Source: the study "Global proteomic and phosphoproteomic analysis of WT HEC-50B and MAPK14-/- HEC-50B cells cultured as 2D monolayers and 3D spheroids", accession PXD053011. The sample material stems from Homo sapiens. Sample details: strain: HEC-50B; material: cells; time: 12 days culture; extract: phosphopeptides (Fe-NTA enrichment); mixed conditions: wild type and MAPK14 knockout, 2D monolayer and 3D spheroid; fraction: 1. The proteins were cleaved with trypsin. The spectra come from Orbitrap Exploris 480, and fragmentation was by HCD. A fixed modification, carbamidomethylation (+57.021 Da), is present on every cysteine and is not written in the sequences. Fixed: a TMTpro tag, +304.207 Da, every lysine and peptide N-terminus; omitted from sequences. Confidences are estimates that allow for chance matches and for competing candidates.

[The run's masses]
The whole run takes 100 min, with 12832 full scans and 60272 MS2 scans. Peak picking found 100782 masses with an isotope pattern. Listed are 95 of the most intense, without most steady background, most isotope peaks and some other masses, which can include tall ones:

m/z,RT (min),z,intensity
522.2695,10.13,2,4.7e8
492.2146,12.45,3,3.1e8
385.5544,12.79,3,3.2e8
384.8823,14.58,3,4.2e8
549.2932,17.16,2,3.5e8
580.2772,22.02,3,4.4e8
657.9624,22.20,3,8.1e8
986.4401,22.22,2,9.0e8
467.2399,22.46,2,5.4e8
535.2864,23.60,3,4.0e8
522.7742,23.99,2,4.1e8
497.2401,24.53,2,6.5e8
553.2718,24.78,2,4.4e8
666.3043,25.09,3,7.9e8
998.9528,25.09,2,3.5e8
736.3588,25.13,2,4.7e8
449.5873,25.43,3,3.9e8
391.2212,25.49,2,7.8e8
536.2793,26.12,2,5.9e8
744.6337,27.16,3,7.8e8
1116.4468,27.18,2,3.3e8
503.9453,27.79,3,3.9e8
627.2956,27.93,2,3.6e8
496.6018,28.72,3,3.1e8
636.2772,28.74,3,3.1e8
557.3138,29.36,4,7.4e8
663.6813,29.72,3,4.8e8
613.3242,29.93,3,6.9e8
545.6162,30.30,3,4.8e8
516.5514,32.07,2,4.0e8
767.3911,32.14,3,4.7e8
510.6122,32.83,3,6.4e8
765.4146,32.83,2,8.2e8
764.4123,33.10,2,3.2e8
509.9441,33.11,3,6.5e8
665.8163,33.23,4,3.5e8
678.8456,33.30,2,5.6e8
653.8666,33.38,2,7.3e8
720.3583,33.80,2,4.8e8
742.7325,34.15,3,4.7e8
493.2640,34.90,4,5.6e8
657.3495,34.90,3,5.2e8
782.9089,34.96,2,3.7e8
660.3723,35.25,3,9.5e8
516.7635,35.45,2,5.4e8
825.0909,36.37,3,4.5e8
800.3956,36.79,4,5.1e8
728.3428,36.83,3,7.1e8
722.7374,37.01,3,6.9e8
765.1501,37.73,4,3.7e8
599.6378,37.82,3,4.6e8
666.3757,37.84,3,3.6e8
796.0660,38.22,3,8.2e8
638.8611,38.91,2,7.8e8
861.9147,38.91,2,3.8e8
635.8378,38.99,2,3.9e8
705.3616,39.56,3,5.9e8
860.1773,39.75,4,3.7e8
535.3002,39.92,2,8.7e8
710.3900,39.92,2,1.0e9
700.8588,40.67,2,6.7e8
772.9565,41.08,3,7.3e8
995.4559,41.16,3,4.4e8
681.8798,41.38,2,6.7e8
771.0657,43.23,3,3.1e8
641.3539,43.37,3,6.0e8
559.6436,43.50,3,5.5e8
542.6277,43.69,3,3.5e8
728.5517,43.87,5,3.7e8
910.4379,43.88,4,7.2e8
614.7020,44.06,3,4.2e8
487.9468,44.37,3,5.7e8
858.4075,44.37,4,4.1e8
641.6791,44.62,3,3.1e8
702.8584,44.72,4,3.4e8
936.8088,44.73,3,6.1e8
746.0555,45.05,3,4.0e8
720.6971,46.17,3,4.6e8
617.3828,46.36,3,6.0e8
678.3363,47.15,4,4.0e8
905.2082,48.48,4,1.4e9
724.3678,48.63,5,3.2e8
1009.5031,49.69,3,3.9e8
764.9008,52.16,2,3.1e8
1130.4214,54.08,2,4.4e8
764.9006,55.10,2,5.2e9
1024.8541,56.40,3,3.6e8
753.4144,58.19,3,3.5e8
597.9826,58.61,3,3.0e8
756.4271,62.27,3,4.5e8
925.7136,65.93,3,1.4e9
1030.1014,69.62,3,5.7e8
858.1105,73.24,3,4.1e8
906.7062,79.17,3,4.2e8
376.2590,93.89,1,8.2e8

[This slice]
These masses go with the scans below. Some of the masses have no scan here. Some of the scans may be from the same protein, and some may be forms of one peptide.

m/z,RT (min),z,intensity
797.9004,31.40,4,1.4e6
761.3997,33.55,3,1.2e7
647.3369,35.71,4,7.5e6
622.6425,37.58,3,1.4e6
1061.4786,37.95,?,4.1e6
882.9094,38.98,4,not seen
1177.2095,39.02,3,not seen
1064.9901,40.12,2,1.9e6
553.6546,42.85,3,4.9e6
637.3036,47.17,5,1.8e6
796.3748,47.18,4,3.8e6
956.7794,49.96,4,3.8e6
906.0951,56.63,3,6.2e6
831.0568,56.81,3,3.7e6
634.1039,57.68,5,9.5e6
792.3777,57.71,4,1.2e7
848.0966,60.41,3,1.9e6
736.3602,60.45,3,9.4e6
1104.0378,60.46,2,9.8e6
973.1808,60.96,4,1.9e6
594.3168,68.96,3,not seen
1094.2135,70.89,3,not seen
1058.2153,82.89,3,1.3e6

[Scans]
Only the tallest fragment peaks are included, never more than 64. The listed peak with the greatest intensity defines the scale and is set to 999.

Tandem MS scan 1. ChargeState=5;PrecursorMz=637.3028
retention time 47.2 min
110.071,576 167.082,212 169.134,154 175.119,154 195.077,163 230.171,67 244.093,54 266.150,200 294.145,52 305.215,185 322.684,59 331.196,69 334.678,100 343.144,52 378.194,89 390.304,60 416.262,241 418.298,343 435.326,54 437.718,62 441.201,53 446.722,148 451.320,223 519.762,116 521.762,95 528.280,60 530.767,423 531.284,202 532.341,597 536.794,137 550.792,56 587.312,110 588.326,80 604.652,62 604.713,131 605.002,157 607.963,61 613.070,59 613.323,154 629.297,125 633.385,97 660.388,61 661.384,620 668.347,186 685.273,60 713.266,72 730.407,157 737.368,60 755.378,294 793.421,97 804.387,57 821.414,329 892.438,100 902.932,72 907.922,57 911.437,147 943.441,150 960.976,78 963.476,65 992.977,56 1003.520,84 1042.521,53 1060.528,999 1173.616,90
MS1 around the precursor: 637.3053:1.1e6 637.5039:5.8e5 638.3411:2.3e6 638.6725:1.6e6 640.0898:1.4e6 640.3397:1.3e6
Assignments: 175.119 [y1+ +R], 416.262 [y3+ +LQ], 531.284 [y4+ +D], 266.150 [y4++], 668.347 [y5+ +H], 334.678 [y5++], 755.378 [y6+ +S], 378.194 [y6++], 892.438 [y7+ +H], 446.722 [y7++], 963.476 [y8+ +A], 1060.528 [y9+ +P], 530.767 [y9++], 1173.616 [y10+ +L], 587.312 [y10++], 907.922 [y15++], 943.441 [y16++ +A], 629.297 [y16+++], 992.977 [y17++ +V], 418.298 [b1+ +L], 532.341 [b2+ +N], 661.384 [b3+ +E], 821.414 [b4+ +C], 737.368 [y6-H2O+], 437.718 [y7-H2O++], 1042.521 [y9-H2O+], 521.762 [y9-H2O++], 911.437 [y16-CH4SO++], 960.976 [y17-CH4SO++], 804.387 [b4-NH3+], 1003.520 [b6-H3PO4+], 390.304 [a1+], 633.385 [a3+], 793.421 [a4+], 244.093 [NE internal], 110.071 [imm(H)], 305.215 [cleaved tag]
Hits: {"LNECIS(+79.97)PVANEM(+15.99)NHLPAHSHDLQR": "99%"}

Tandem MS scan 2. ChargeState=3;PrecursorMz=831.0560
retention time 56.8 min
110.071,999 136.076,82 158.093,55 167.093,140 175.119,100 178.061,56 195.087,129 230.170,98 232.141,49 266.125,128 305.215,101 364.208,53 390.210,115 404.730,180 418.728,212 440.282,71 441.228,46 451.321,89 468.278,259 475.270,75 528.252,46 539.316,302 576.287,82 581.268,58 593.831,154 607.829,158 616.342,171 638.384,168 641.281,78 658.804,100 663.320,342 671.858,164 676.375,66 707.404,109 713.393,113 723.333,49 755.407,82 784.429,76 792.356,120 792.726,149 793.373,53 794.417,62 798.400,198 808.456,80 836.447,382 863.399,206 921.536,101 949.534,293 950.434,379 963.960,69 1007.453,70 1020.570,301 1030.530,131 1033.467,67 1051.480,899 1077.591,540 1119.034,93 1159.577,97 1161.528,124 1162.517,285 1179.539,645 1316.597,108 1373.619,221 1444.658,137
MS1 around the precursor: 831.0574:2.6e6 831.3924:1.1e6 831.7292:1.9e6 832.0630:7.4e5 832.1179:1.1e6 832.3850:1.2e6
Assignments: 175.119 [y1+ +R], 232.141 [y2+ +G], 390.210 [y4+ +GT], 576.287 [y5+ +W], 663.320 [y6+ +S], 792.356 [y7+ +E], 863.399 [y8+ +A], 950.434 [y9+ +S], 1051.480 [y10+ +T], 1179.539 [y11+ +Q], 1316.597 [y12+ +H], 658.804 [y12++], 1373.619 [y13+ +G], 1444.658 [y14+ +A], 468.278 [b1+ +Y], 539.316 [b2+ +A], 638.384 [b3+ +V], 158.093 [y1-NH3+], 1033.467 [y10-H2O+], 1161.528 [y11-H2O+], 1162.517 [y11-NH3+], 581.268 [y11-H2O++], 707.404 [b4-H3PO4+], 836.447 [b5-H3PO4+], 949.534 [b6-H3PO4+], 1020.570 [b7-H3PO4+], 1077.591 [b8-H3PO4+], 607.829 [b9-H3PO4++], 671.858 [b10-H3PO4++], 440.282 [a1+], 798.400 [parent-H3PO4+++], 167.093 [GH-CO internal], 195.087 [GH internal], 266.125 [HQ internal], 110.071 [imm(H)], 136.076 [imm(Y)], 305.215 [cleaved tag]
Hits: {"YAVS(+79.97)ELAGHQTSAESWGTGR": "99%"}

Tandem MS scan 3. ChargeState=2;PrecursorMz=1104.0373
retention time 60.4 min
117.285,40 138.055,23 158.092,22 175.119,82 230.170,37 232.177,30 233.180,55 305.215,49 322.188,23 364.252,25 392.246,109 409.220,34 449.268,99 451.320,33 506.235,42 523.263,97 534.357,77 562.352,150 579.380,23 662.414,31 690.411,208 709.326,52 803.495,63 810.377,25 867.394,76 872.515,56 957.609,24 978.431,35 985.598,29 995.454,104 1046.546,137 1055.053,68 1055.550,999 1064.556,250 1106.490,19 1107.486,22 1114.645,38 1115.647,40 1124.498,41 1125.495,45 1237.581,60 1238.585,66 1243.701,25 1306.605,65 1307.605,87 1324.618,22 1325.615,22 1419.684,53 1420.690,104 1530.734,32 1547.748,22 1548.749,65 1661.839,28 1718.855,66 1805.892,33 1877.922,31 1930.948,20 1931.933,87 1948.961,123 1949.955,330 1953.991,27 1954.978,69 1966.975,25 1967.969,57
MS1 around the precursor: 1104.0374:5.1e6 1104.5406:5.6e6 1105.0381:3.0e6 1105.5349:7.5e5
Assignments: 175.119 [y1+ +R], 322.188 [y2+ +F], 409.220 [y3+ +S], 523.263 [y4+ +N], 709.326 [y6+ +GE], 810.377 [y7+ +T], 867.394 [y8+ +G], 995.454 [y9+ +Q], 1124.498 [y10+ +E], 1237.581 [y11+ +L], 392.246 [b1+ +S], 449.268 [b2+ +G], 562.352 [b3+ +L], 690.411 [b4+ +Q], 803.495 [b5+ +L], 158.092 [y1-NH3+], 506.235 [y4-NH3+], 978.431 [y9-NH3+], 1106.490 [y10-H2O+], 1306.605 [y12-H3PO4+], 1419.684 [y13-H3PO4+], 1547.748 [y14-H3PO4+], 872.515 [b6-H3PO4+], 985.598 [b7-H3PO4+], 1114.645 [b8-H3PO4+], 364.252 [a1+], 534.357 [a3+], 662.414 [a4+], 1055.053 [parent-H3PO4++], 305.215 [cleaved tag], 1107.486 [y10-H2O+ isotope], 1115.647 [b8-H3PO4+ isotope], 1125.495 [y10+ isotope], 1238.585 [y11+ isotope], 1307.605 [y12-H3PO4+ isotope]
Hits: {"SGLQLS(+79.97)LEQGTGENSFR": "99%"}

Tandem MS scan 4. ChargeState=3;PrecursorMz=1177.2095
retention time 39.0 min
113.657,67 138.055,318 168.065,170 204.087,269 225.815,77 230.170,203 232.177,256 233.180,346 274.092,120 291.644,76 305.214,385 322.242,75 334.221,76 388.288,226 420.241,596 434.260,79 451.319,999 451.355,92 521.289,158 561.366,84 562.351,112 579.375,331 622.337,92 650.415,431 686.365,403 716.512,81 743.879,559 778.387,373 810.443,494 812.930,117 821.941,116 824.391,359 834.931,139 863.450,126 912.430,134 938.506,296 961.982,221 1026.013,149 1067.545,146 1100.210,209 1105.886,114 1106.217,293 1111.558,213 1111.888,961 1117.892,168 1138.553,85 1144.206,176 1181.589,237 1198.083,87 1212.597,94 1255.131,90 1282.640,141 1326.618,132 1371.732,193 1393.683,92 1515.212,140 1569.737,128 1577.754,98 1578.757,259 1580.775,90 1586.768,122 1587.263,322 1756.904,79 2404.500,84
Assignments: 451.319 [y1+ +K], 579.375 [y2+ +Q], 650.415 [y3+ +A], 810.443 [y4+ +C], 938.506 [y5+ +Q], 1067.545 [y6+ +E], 1181.589 [y7+ +N], 1282.640 [y8+ +T], 420.241 [b1+ +D], 521.289 [b2+ +T], 622.337 [b3+ +T], 824.391 [b5+ +SD], 1371.732 [b7+ +KD], 686.365 [b7++], 743.879 [b8++ +D], 912.430 [b11++ +S(+79.97)LG], 561.366 [y2-H2O+], 562.351 [y2-NH3+], 778.387 [b9-H3PO4++], 834.931 [b10-H3PO4++], 863.450 [b11-H3PO4++], 1144.206 [parent-H3PO4+++], 305.214 [cleaved tag]
Hits: {"DTTSDKDDS(+79.97)LGS(+79.97)QQTNEQCAQK picked at isotope +1": "95%"}

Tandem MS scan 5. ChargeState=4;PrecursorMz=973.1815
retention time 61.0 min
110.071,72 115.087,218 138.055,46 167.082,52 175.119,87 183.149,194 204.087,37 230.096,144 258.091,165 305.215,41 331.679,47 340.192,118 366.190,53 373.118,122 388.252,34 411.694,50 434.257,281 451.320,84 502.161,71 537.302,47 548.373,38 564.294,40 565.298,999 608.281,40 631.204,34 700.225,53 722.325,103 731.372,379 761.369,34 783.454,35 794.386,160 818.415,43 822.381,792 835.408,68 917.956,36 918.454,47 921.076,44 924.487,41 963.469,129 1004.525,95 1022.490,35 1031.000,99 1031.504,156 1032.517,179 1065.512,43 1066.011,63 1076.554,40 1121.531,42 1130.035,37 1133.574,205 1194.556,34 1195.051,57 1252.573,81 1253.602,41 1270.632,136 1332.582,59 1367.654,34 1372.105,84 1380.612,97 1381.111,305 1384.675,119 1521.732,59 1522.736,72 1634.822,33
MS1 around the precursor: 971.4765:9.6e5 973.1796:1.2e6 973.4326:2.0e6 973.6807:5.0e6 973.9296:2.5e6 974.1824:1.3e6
Assignments: 175.119 [y1+ +R], 608.281 [y5+], 722.325 [y6+ +N], 835.408 [y7+ +I], 963.469 [y8+ +Q], 1076.554 [y9+ +I], 1133.574 [y10+ +G], 1270.632 [y11+ +H], 1384.675 [y12+ +N], 1521.732 [y13+ +H], 761.369 [y13++], 1634.822 [y14+ +L], 917.956 [y16++ +AE], 1031.000 [y18++ +PE], 434.257 [b1+ +E], 565.298 [b2+ +M], 822.381 [b4+ +PC], 1032.517 [b6+ +PL], 1253.602 [y11-NH3+], 1367.654 [y12-NH3+], 1022.490 [y18-NH3++], 1065.512 [y19-H3PO4++], 1130.035 [y20-H3PO4++], 1194.556 [y21-H3PO4++], 1380.612 [y24-H3PO4++], 537.302 [a2+], 794.386 [a4+], 1004.525 [a6+], 230.096 [PC-CO internal], 258.091 [PC internal], 373.118 [PCD internal], 502.161 [PCDE internal], 631.204 [PCDEE internal], 110.071 [imm(H)], 305.215 [cleaved tag], 918.454 [y16++ isotope], 1031.504 [y18++ isotope], 1066.011 [y19-H3PO4++ isotope], 1195.051 [y21-H3PO4++ isotope], 1381.111 [y24-H3PO4++ isotope], 1522.736 [y13+ isotope]
Hits: {"EMPCPLPCDEES(+79.97)PEAELHNHGIQINSCSVR": "99%"}

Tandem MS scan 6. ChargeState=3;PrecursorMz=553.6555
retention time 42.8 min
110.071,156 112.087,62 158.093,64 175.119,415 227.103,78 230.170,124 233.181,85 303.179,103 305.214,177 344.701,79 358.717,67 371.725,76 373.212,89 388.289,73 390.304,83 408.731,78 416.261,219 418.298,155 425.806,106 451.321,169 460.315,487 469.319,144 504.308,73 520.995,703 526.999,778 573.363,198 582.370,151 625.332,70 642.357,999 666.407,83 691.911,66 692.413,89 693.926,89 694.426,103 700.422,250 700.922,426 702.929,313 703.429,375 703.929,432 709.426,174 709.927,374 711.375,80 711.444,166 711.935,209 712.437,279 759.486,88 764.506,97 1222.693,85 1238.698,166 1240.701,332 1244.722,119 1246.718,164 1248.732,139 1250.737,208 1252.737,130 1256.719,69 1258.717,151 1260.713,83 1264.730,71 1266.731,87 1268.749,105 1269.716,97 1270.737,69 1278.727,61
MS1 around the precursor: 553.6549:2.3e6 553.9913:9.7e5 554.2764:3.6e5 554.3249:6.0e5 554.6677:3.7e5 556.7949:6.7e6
Assignments: 175.119 [y1+ +R], 303.179 [y2+ +Q], 416.261 [y3+ +I], 642.357 [y5+ +PE], 418.298 [b1+ +L], 425.806 [b2++ +K], 158.093 [y1-NH3+], 625.332 [y5-NH3+], 711.375 [y6-H3PO4+], 460.315 [b3-H3PO4++], 573.363 [b5-H3PO4++], 390.304 [a1+], 520.995 [parent-H3PO4+++], 112.087 [imm(R-NH3)], 305.214 [cleaved tag]
Hits: {"LKS(+79.97)PEIQR": "99%"}

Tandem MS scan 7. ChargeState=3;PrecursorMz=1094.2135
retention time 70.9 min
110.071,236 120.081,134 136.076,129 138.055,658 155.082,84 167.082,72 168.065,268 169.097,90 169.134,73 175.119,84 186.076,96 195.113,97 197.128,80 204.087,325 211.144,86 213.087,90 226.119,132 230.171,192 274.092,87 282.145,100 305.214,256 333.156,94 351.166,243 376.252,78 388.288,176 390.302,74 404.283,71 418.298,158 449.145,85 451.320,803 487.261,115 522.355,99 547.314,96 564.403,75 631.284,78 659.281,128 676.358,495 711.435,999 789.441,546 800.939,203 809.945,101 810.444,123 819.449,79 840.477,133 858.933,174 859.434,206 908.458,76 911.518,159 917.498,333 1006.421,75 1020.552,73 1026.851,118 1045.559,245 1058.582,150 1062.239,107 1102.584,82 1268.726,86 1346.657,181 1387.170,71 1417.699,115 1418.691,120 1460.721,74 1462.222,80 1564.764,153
Assignments: 451.320 [y1+ +K], 711.435 [y3+ +PY], 840.477 [y4+ +E], 911.518 [y5+ +A], 1058.582 [y6+ +F], 1268.726 [y8+ +PL], 858.933 [y12++], 547.314 [b2+ +NQ], 676.358 [b3+ +E], 789.441 [b4+ +I], 917.498 [b5+ +Q], 1045.559 [b6+ +Q], 1102.584 [b7+ +G], 1346.657 [b9+ +ED], 1417.699 [b10+ +A], 1564.764 [b11+ +F], 1418.691 [y9-NH3+], 809.945 [y12-H3PO4++], 195.113 [PP internal], 211.144 [PL internal], 282.145 [PPS internal], 449.145 [PPSS(+79.97) internal], 659.281 [PPSS(+79.97)PL internal], 120.081 [imm(F)], 136.076 [imm(Y)], 305.214 [cleaved tag], 810.444 [y12-H3PO4++ isotope], 859.434 [y12++ isotope]
Hits: {"NQEIQQGEDAFPPSS(+79.97)PLFAEPYK": "75%", "NQEIQQGEDAFPPS(+79.97)SPLFAEPYK": "15%"}
The site of the modification is ambiguous.

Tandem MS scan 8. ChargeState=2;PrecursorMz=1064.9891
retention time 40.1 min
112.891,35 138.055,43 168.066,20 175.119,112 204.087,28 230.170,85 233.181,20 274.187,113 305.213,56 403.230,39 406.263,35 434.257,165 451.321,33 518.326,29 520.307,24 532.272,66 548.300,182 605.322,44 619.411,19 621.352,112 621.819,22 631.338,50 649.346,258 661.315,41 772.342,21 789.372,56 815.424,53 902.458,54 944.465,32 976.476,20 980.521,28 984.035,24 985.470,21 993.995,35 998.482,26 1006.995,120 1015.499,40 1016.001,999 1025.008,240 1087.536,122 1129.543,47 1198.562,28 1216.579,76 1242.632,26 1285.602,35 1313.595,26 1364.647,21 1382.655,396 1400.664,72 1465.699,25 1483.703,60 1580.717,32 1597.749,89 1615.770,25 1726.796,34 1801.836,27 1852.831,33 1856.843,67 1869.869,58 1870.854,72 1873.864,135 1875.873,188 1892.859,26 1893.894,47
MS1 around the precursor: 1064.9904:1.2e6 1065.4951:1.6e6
Assignments: 175.119 [y1+ +R], 274.187 [y2+ +V], 403.230 [y3+ +E], 532.272 [y4+ +E], 661.315 [y5+ +E], 789.372 [y6+ +Q], 902.458 [y7+ +L], 1087.536 [y9+ +AN], 1216.579 [y10+ +E], 434.257 [b1+ +E], 548.300 [b2+ +N], 649.346 [b3+ +T], 772.342 [y6-NH3+], 998.482 [y8-H2O+], 1198.562 [y10-H2O+], 1285.602 [y11-H3PO4+], 1382.655 [y12-H3PO4+], 1483.703 [y13-H3PO4+], 1597.749 [y14-H3PO4+], 631.338 [b3-H2O+], 815.424 [b5-H3PO4+], 944.465 [b6-H3PO4+], 1015.499 [b7-H3PO4+], 1129.543 [b8-H3PO4+], 1242.632 [b9-H3PO4+], 406.263 [a1+], 520.307 [a2+], 621.352 [a3+], 1016.001 [parent-H3PO4++], 305.213 [cleaved tag]
Hits: {"ENTPS(+79.97)EANLQEEEVR": "95%"}

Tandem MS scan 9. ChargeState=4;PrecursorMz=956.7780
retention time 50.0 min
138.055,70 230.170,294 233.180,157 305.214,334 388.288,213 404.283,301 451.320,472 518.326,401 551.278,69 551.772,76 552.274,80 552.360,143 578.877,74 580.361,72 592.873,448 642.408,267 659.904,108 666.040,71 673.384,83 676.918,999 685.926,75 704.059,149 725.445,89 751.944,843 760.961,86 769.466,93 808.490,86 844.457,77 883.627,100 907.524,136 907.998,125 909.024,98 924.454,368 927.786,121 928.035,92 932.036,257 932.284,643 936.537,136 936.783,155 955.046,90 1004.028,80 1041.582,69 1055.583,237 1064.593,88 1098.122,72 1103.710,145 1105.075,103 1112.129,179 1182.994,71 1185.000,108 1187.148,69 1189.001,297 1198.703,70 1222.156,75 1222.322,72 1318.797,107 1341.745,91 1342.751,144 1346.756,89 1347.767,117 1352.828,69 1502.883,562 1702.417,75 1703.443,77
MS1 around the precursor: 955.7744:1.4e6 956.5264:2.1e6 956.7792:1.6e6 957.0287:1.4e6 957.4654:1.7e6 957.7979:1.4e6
Assignments: 451.320 [y1+ +K], 883.627 [y2+ +K], 1103.710 [y4+ +GY], 552.360 [y4++], 1318.797 [y6+ +SQ], 659.904 [y6++], 1502.883 [y8+ +PS], 751.944 [y8++], 808.490 [y9++ +I], 909.024 [y11++ +SN], 1187.148 [y17++], 404.283 [b1+ +V], 518.326 [b2+ +N], 592.873 [b5++ +PHK], 642.408 [b6++ +V], 1004.028 [b13++], 1352.828 [b7-H3PO4+], 676.918 [b7-H3PO4++], 725.445 [b8-H3PO4++], 760.961 [b9-H3PO4++], 844.457 [b10-H2O++], 955.046 [b13-H3PO4++], 1055.583 [b15-H3PO4++], 1112.129 [b16-H3PO4++], 932.036 [parent-H3PO4++++], 305.214 [cleaved tag], 932.284 [parent-H3PO4++++ isotope]
Hits: {"VNPHKVS(+79.97)PASSVDSNIPSSQGYKK picked at isotope +1": "99%"}

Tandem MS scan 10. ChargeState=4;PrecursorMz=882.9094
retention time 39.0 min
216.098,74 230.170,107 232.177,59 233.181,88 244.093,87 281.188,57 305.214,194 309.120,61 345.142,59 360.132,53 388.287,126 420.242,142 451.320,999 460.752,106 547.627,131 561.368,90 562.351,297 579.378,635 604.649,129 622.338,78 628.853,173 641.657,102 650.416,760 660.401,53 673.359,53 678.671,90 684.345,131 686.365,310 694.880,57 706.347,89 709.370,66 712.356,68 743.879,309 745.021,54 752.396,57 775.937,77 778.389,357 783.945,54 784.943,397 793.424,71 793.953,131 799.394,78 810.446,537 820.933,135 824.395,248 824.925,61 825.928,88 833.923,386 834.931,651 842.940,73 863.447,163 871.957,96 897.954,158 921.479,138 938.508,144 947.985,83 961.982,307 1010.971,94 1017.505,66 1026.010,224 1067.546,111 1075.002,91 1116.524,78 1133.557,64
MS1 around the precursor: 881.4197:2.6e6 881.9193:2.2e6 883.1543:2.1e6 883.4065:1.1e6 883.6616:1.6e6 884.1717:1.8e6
Assignments: 451.320 [y1+ +K], 579.378 [y2+ +Q], 650.416 [y3+ +A], 810.446 [y4+ +C], 938.508 [y5+ +Q], 1067.546 [y6+ +E], 420.242 [b1+ +D], 622.338 [b3+ +TT], 709.370 [b4+ +S], 824.395 [b5+ +D], 628.853 [b6++ +K], 686.365 [b7++ +D], 743.879 [b8++ +D], 561.368 [y2-H2O+], 562.351 [y2-NH3+], 793.424 [y4-NH3+], 921.479 [y5-NH3+], 778.389 [b9-H3PO4++], 834.931 [b10-H3PO4++], 863.447 [b11-H3PO4++], 1010.971 [b13-H3PO4++], 1075.002 [b14-H3PO4++], 216.098 [TN internal], 244.093 [NE internal], 345.142 [TNE internal], 360.132 [QCA internal], 305.214 [cleaved tag]
Hits: {"DTTSDKDDS(+79.97)LGS(+79.97)QQTNEQCAQK": "95%", "DTTSDKDDS(+79.97)LGSQQT(+79.97)NEQCAQK": "5%"}
The site of the modification is ambiguous.

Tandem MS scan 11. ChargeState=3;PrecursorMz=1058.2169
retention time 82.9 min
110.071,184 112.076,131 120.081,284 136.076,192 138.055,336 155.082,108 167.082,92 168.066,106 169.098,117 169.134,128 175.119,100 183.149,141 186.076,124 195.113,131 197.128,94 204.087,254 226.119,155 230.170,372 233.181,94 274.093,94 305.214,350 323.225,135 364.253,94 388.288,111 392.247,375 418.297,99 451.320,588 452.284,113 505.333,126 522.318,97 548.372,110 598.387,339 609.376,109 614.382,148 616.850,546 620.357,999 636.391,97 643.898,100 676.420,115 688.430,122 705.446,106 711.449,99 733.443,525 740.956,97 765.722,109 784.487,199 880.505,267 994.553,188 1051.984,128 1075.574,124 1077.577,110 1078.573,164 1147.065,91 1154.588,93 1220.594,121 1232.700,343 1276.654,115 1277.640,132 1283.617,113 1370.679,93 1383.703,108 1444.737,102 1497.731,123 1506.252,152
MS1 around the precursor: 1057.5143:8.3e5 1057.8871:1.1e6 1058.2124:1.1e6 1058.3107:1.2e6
Assignments: 451.320 [y1+ +K], 598.387 [y2+ +F], 784.487 [y4+ +SV], 1232.700 [y7+ +YRE], 616.850 [y7++], 1276.654 [y18++], 392.247 [b1+ +S], 505.333 [b2+ +L], 620.357 [b3+ +D], 733.443 [b4+ +L], 880.505 [b5+ +F], 994.553 [b6+ +N], 1154.588 [b7+ +C], 1283.617 [b8+ +E], 1444.737 [y9-NH3+], 364.253 [a1+], 705.446 [a4+], 120.081 [imm(F)], 136.076 [imm(Y)], 305.214 [cleaved tag]
Hits: {"SLDLFNCEVTNLNDYRESVFK picked at isotope +1": "85%", "SLDLFNCEVTN(+0.98)LNDYRESVFK": "10%"}
The 1 Da shift has two readings: isotope or deamidation.

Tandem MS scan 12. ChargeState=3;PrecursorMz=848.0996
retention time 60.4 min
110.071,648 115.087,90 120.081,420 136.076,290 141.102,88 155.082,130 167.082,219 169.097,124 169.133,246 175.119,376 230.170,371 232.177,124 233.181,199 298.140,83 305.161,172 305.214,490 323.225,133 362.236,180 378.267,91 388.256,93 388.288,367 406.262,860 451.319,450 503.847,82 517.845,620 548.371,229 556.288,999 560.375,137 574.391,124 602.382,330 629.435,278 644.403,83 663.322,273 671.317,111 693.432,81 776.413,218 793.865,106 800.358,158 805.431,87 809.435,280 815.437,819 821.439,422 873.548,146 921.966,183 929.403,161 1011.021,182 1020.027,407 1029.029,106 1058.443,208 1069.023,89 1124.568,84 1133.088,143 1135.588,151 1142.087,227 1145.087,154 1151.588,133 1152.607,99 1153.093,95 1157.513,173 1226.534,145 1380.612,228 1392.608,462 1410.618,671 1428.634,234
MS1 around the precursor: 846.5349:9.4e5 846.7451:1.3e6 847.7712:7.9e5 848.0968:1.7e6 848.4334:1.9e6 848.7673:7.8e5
Assignments: 175.119 [y1+ +R], 556.288 [y4+ +SFF], 671.317 [y5+ +D], 800.358 [y6+ +E], 929.403 [y7+ +E], 1058.443 [y8+ +E], 1157.513 [y9+ +V], 406.262 [b1+ +T], 602.382 [b3+ +PV], 517.845 [b4++ +K], 305.161 [y2-NH3+], 1226.534 [y10-H3PO4+], 1410.618 [y12-H3PO4+], 921.966 [y13-H3PO4++], 1020.027 [y15-H3PO4++], 644.403 [b7-H3PO4++], 1135.588 [b15-H3PO4++], 378.267 [a1+], 574.391 [a3+], 815.437 [parent-H3PO4+++], 629.435 [PVK internal], 120.081 [imm(F)], 305.214 [cleaved tag]
Hits: {"TPVKPSS(+79.97)VEEEDSFFR": "90%", "TPVKPS(+79.97)SVEEEDSFFR": "5%"}
The site of the modification is ambiguous.

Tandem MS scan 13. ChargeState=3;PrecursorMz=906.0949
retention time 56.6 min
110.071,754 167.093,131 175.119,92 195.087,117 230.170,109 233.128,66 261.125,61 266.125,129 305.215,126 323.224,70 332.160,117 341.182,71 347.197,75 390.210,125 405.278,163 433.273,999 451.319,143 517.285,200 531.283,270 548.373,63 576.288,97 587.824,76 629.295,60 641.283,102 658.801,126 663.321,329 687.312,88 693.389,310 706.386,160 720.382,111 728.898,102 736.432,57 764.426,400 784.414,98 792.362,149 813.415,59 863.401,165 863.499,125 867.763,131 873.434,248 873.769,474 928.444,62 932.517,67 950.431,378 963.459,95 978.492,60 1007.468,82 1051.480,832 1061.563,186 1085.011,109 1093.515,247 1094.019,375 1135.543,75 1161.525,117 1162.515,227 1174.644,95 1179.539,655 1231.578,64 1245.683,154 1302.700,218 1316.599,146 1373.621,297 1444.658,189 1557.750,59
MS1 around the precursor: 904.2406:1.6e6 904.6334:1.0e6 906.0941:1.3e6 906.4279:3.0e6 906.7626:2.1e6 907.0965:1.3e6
Compared with scan 2, this peptide measures about 225.12 Da heavier. Shared peaks include that scan's y8+, y9+, y10+, y11+, y12+, y12++, y13+ and y14+. Moved by the same mass: that scan's b1+ to 693.389 (b3+ here), b2+ to 764.426 (b4+ here), b3+ to 863.499 (b5+ here).
Assignments: 175.119 [y1+ +R], 390.210 [y4+ +GTG], 576.288 [y5+ +W], 663.321 [y6+ +S], 332.160 [y6++], 792.362 [y7+ +E], 863.401 [y8+ +A], 950.431 [y9+ +S], 1051.480 [y10+ +T], 1179.539 [y11+ +Q], 1316.599 [y12+ +H], 658.801 [y12++], 1373.621 [y13+ +G], 687.312 [y13++], 1444.658 [y14+ +A], 1557.750 [y15+ +L], 433.273 [b1+ +Q], 693.389 [b3+ +PY], 764.426 [b4+ +A], 863.499 [b5+ +V], 1161.525 [y11-H2O+], 1162.515 [y11-NH3+], 963.459 [y19-H3PO4++], 1093.515 [y21-H3PO4++], 932.517 [b6-H3PO4+], 1061.563 [b7-H3PO4+], 1174.644 [b8-H3PO4+], 1245.683 [b9-H3PO4+], 1302.700 [b10-H3PO4+], 720.382 [b11-H3PO4++], 784.414 [b12-H3PO4++], 978.492 [b16-H3PO4++], 405.278 [a1+], 736.432 [a4+], 873.434 [parent-H3PO4+++], 167.093 [GH-CO internal], 195.087 [GH internal], 233.128 [PY-CO internal], 261.125 [PY internal], 266.125 [HQ internal], 110.071 [imm(H)], 305.215 [cleaved tag], 873.769 [parent-H3PO4+++ isotope], 1094.019 [y21-H3PO4++ isotope]
Hits: {"QPYAVS(+79.97)ELAGHQTSAESWGTGR": "99%"}

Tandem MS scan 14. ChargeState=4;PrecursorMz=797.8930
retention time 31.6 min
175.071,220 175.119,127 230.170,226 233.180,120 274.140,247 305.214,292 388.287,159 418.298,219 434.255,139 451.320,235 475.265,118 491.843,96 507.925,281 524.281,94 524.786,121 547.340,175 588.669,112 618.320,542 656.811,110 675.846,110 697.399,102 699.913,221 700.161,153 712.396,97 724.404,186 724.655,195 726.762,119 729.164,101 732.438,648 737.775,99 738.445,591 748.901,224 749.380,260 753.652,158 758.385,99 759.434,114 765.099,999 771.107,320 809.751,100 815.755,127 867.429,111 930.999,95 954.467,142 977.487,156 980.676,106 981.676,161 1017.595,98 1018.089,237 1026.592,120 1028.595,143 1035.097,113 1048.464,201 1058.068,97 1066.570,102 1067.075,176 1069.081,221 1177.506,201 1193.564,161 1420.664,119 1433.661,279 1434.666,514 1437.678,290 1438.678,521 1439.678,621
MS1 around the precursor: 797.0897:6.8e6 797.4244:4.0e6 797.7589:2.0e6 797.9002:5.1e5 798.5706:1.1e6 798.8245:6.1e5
Assignments: no assignments
Hits: not identified

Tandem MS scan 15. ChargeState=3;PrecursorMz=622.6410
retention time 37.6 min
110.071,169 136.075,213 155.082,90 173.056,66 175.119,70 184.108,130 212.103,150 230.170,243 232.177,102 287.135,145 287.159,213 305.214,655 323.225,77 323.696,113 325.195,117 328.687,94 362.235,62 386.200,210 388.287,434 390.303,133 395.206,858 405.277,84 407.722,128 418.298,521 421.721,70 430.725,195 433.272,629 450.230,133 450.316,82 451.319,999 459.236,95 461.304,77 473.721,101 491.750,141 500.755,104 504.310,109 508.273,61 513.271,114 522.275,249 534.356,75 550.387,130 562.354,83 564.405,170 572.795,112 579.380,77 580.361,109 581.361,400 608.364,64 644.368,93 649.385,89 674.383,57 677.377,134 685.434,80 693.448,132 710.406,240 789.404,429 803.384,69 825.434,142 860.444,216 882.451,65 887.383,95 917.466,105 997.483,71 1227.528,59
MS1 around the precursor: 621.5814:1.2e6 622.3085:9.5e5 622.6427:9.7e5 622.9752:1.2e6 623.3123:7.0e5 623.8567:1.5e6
Assignments: 451.319 [y1+ +K], 564.405 [y2+ +I], 693.448 [y3+ +E], 362.235 [b1+ +G], 433.272 [b2+ +A], 644.368 [b4+ +PN], 405.277 [a2+], 305.214 [cleaved tag]
Hits: {"GAPNNS(+79.97)CSEIK picked at isotope +1": "30%", "LSS(+79.97)VAGCY(+79.97)LK": "10%", "LS(+79.97)SVAGCY(+79.97)LK": "5%", "something else": "55%"}

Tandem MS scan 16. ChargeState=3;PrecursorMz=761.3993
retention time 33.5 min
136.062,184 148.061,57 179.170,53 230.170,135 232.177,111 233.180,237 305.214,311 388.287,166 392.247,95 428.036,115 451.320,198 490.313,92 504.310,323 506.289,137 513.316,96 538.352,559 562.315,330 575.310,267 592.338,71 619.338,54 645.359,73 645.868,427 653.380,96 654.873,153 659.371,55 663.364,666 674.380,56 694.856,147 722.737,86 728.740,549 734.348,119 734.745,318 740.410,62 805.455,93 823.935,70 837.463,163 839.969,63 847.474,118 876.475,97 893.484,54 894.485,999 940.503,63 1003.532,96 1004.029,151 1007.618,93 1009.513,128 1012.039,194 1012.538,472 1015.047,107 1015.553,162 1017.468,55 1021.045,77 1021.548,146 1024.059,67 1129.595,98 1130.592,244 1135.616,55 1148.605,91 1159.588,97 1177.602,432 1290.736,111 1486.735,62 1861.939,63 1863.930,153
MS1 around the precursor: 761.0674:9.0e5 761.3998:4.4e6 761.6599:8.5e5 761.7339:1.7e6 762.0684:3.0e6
Assignments: 451.320 [y1+ +K], 538.352 [y2+ +S], 653.380 [y3+ +D], 740.410 [y4+ +S], 837.463 [y5+ +P], 894.485 [y6+ +G], 1009.513 [y7+ +D], 1177.602 [y9+ +PA], 805.455 [y10++ +K], 392.247 [b1+ +S], 506.289 [b2+ +N], 694.856 [b7++], 876.475 [y6-H2O+], 1159.588 [y9-H2O+], 839.969 [y11-H3PO4++], 575.310 [b3-H3PO4+], 1007.618 [b4-H3PO4+], 504.310 [b4-H3PO4++], 1290.736 [b7-H3PO4+], 645.868 [b7-H3PO4++], 674.380 [b8-H3PO4++], 823.935 [b11-H3PO4++], 728.740 [parent-H3PO4+++], 305.214 [cleaved tag]
Hits: {"SNS(+79.97)KPADGPSDSK": "99%"}

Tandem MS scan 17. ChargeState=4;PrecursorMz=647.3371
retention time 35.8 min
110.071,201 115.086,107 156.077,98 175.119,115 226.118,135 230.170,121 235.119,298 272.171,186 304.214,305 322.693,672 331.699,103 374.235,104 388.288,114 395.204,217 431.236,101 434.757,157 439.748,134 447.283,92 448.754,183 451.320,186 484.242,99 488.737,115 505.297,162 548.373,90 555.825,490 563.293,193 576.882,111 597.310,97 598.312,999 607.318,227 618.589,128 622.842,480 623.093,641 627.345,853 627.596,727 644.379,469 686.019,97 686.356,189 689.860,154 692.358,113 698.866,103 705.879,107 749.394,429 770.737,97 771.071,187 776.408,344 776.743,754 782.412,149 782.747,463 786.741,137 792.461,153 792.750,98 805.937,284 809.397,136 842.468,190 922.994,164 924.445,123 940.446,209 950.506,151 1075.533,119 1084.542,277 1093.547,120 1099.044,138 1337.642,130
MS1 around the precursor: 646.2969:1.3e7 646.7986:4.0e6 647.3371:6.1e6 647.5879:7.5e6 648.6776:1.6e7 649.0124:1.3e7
Assignments: 451.320 [y1+ +K], 304.214 [y2++ +R], 505.297 [y6++], 555.825 [y7++ +T], 705.879 [y11++], 749.394 [y12++ +S], 805.937 [y13++ +L], 922.994 [y15++ +PH], 488.737 [b6++], 792.461 [y4-NH3+], 644.379 [b4-H3PO4+], 322.693 [b4-H3PO4++], 439.748 [b6-H3PO4++], 689.860 [b12-H3PO4++], 622.842 [parent-H3PO4++++], 395.204 [HLSG internal], 563.293 [PHLSGA internal], 110.071 [imm(H)], 623.093 [parent-H3PO4++++ isotope]
Hits: {"GRGS(+79.97)PHLSGAGDTSISDRK": "90%"}

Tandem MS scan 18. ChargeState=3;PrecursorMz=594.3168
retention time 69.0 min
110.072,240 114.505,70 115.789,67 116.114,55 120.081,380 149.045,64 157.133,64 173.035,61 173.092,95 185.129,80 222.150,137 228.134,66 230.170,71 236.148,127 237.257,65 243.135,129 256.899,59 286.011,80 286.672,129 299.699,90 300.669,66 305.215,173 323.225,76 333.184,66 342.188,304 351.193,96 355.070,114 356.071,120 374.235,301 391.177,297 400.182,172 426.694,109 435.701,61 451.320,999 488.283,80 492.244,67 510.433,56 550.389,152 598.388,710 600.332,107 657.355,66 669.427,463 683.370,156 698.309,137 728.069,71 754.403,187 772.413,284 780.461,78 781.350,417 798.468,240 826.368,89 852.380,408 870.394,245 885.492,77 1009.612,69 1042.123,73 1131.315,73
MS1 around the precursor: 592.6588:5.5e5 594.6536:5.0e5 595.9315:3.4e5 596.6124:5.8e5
Assignments: 451.320 [y1+ +K], 598.388 [y2+ +F], 299.699 [y2++], 669.427 [y3+ +A], 798.468 [y4+ +E], 698.309 [b3+ +S(+79.97)PE], 870.394 [b5+ +TA], 780.461 [y4-H2O+], 600.332 [b3-H3PO4+], 781.350 [b4-H2O+], 772.413 [b5-H3PO4+], 852.380 [b5-H2O+], 157.133 [AL-CO internal], 173.092 [TA internal], 185.129 [AL internal], 243.135 [LE internal], 120.081 [imm(F)], 305.215 [cleaved tag]
Hits: {"S(+79.97)PETALEAFK": "99%"}

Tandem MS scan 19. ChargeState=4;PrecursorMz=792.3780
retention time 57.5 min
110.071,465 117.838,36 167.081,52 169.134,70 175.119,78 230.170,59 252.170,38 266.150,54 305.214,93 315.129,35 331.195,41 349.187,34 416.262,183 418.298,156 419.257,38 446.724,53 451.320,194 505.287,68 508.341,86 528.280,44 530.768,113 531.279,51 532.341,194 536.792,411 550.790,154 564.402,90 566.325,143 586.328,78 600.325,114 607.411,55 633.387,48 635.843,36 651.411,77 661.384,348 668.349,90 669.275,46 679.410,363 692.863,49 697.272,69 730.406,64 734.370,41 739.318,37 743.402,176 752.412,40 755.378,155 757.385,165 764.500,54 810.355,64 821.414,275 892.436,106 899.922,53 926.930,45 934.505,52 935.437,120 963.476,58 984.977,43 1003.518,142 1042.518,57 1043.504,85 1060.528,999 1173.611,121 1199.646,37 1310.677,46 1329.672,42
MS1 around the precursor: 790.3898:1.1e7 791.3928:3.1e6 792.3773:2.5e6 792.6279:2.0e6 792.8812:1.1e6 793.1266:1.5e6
Against scan 1, this peptide measures about 15.99 Da lighter. Recurring here: that scan's y5+, y6+, y7+, y7++, y8+, y9+, y9++ and y10+. Shifted by that mass, divided by the ion's charge: that scan's y15++ to 899.922, y16++ to 935.437, y17++ to 984.977.
Assignments: 175.119 [y1+ +R], 416.262 [y3+ +LQ], 266.150 [y4++ +D], 668.349 [y5+ +H], 755.378 [y6+ +S], 892.436 [y7+ +H], 446.724 [y7++], 963.476 [y8+ +A], 1060.528 [y9+ +P], 530.768 [y9++], 1173.611 [y10+ +L], 1310.677 [y11+ +H], 899.922 [y15++], 935.437 [y16++ +A], 984.977 [y17++ +V], 418.298 [b1+ +L], 532.341 [b2+ +N], 661.384 [b3+ +E], 821.414 [b4+ +C], 934.505 [b5+ +I], 1042.518 [y9-H2O+], 1043.504 [y9-NH3+], 926.930 [y16-NH3++], 1003.518 [b6-H3PO4+], 1199.646 [b8-H3PO4+], 633.387 [a3+], 315.129 [ANE internal], 110.071 [imm(H)], 305.214 [cleaved tag]
Hits: {"LNECIS(+79.97)PVANEMNHLPAHSHDLQR": "99%"}

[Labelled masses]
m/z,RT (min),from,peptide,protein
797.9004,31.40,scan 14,unassigned,-
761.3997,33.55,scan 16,SNS(+79.97)KPADGPSDSK,FMN1
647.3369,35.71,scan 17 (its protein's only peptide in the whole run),GRGS(+79.97)PHLSGAGDTSISDRK,CCDC9 (rests on one peptide)
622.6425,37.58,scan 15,GAPNNS(+79.97)CSEIK picked at isotope +1 (only a guess),-
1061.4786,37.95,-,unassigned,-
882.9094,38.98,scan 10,DTTSDKDDS(+79.97)LGS(+79.97)QQTNEQCAQK (site uncertain),SP100
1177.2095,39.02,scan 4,DTTSDKDDS(+79.97)LGS(+79.97)QQTNEQCAQK picked at isotope +1,SP100
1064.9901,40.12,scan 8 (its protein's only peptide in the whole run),ENTPS(+79.97)EANLQEEEVR,RBPMS (rests on one peptide)
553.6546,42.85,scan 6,LKS(+79.97)PEIQR,RPL4
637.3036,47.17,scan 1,LNECIS(+79.97)PVANEM(+15.99)NHLPAHSHDLQR,SP100
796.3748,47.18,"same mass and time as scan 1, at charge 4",LNECIS(+79.97)PVANEM(+15.99)NHLPAHSHDLQR,SP100
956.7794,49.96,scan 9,VNPHKVS(+79.97)PASSVDSNIPSSQGYKK picked at isotope +1,AFF4
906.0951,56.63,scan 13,QPYAVS(+79.97)ELAGHQTSAESWGTGR,RPL4
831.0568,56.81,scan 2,YAVS(+79.97)ELAGHQTSAESWGTGR,RPL4
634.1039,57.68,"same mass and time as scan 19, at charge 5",LNECIS(+79.97)PVANEMNHLPAHSHDLQR,SP100
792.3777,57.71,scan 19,LNECIS(+79.97)PVANEMNHLPAHSHDLQR,SP100
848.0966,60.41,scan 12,TPVKPSS(+79.97)VEEEDSFFR (site uncertain),AFF4
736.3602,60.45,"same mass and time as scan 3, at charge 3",SGLQLS(+79.97)LEQGTGENSFR,SP100
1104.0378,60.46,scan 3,SGLQLS(+79.97)LEQGTGENSFR,SP100
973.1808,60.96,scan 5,EMPCPLPCDEES(+79.97)PEAELHNHGIQINSCSVR,SP100
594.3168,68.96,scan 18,S(+79.97)PETALEAFK,FMN1
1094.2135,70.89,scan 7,NQEIQQGEDAFPPSS(+79.97)PLFAEPYK (site uncertain),AFF4
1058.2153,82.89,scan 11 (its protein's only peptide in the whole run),SLDLFNCEVTNLNDYRESVFK picked at isotope +1,ANP32B (rests on one peptide)

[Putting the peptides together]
- Scans 1, 3, 4, 5, 10 and 19: 4 peptides of Nuclear autoantigen Sp-100 (SP100, P23497). These scans cover residues 13-36, 166-182, 220-241 and 263-292 of its 879 residues.
- Scans 2, 6 and 13: 3 peptides of Large ribosomal subunit protein uL4 (RPL4, P36578). These scans cover residues 50-71 and 293-300 of its 427 residues.
- Scans 7, 9 and 12: 3 peptides of AF4/FMR2 family member 4 (AFF4, Q9UHB7). These scans cover residues 18-40, 481-504 and 674-689 of its 1163 residues.
- Scans 16 and 18: 2 peptides of Isoform 3 of Formin-1 (FMN1, Q68DA7-3). These scans cover residues 397-406 and 445-457 of its 503 residues.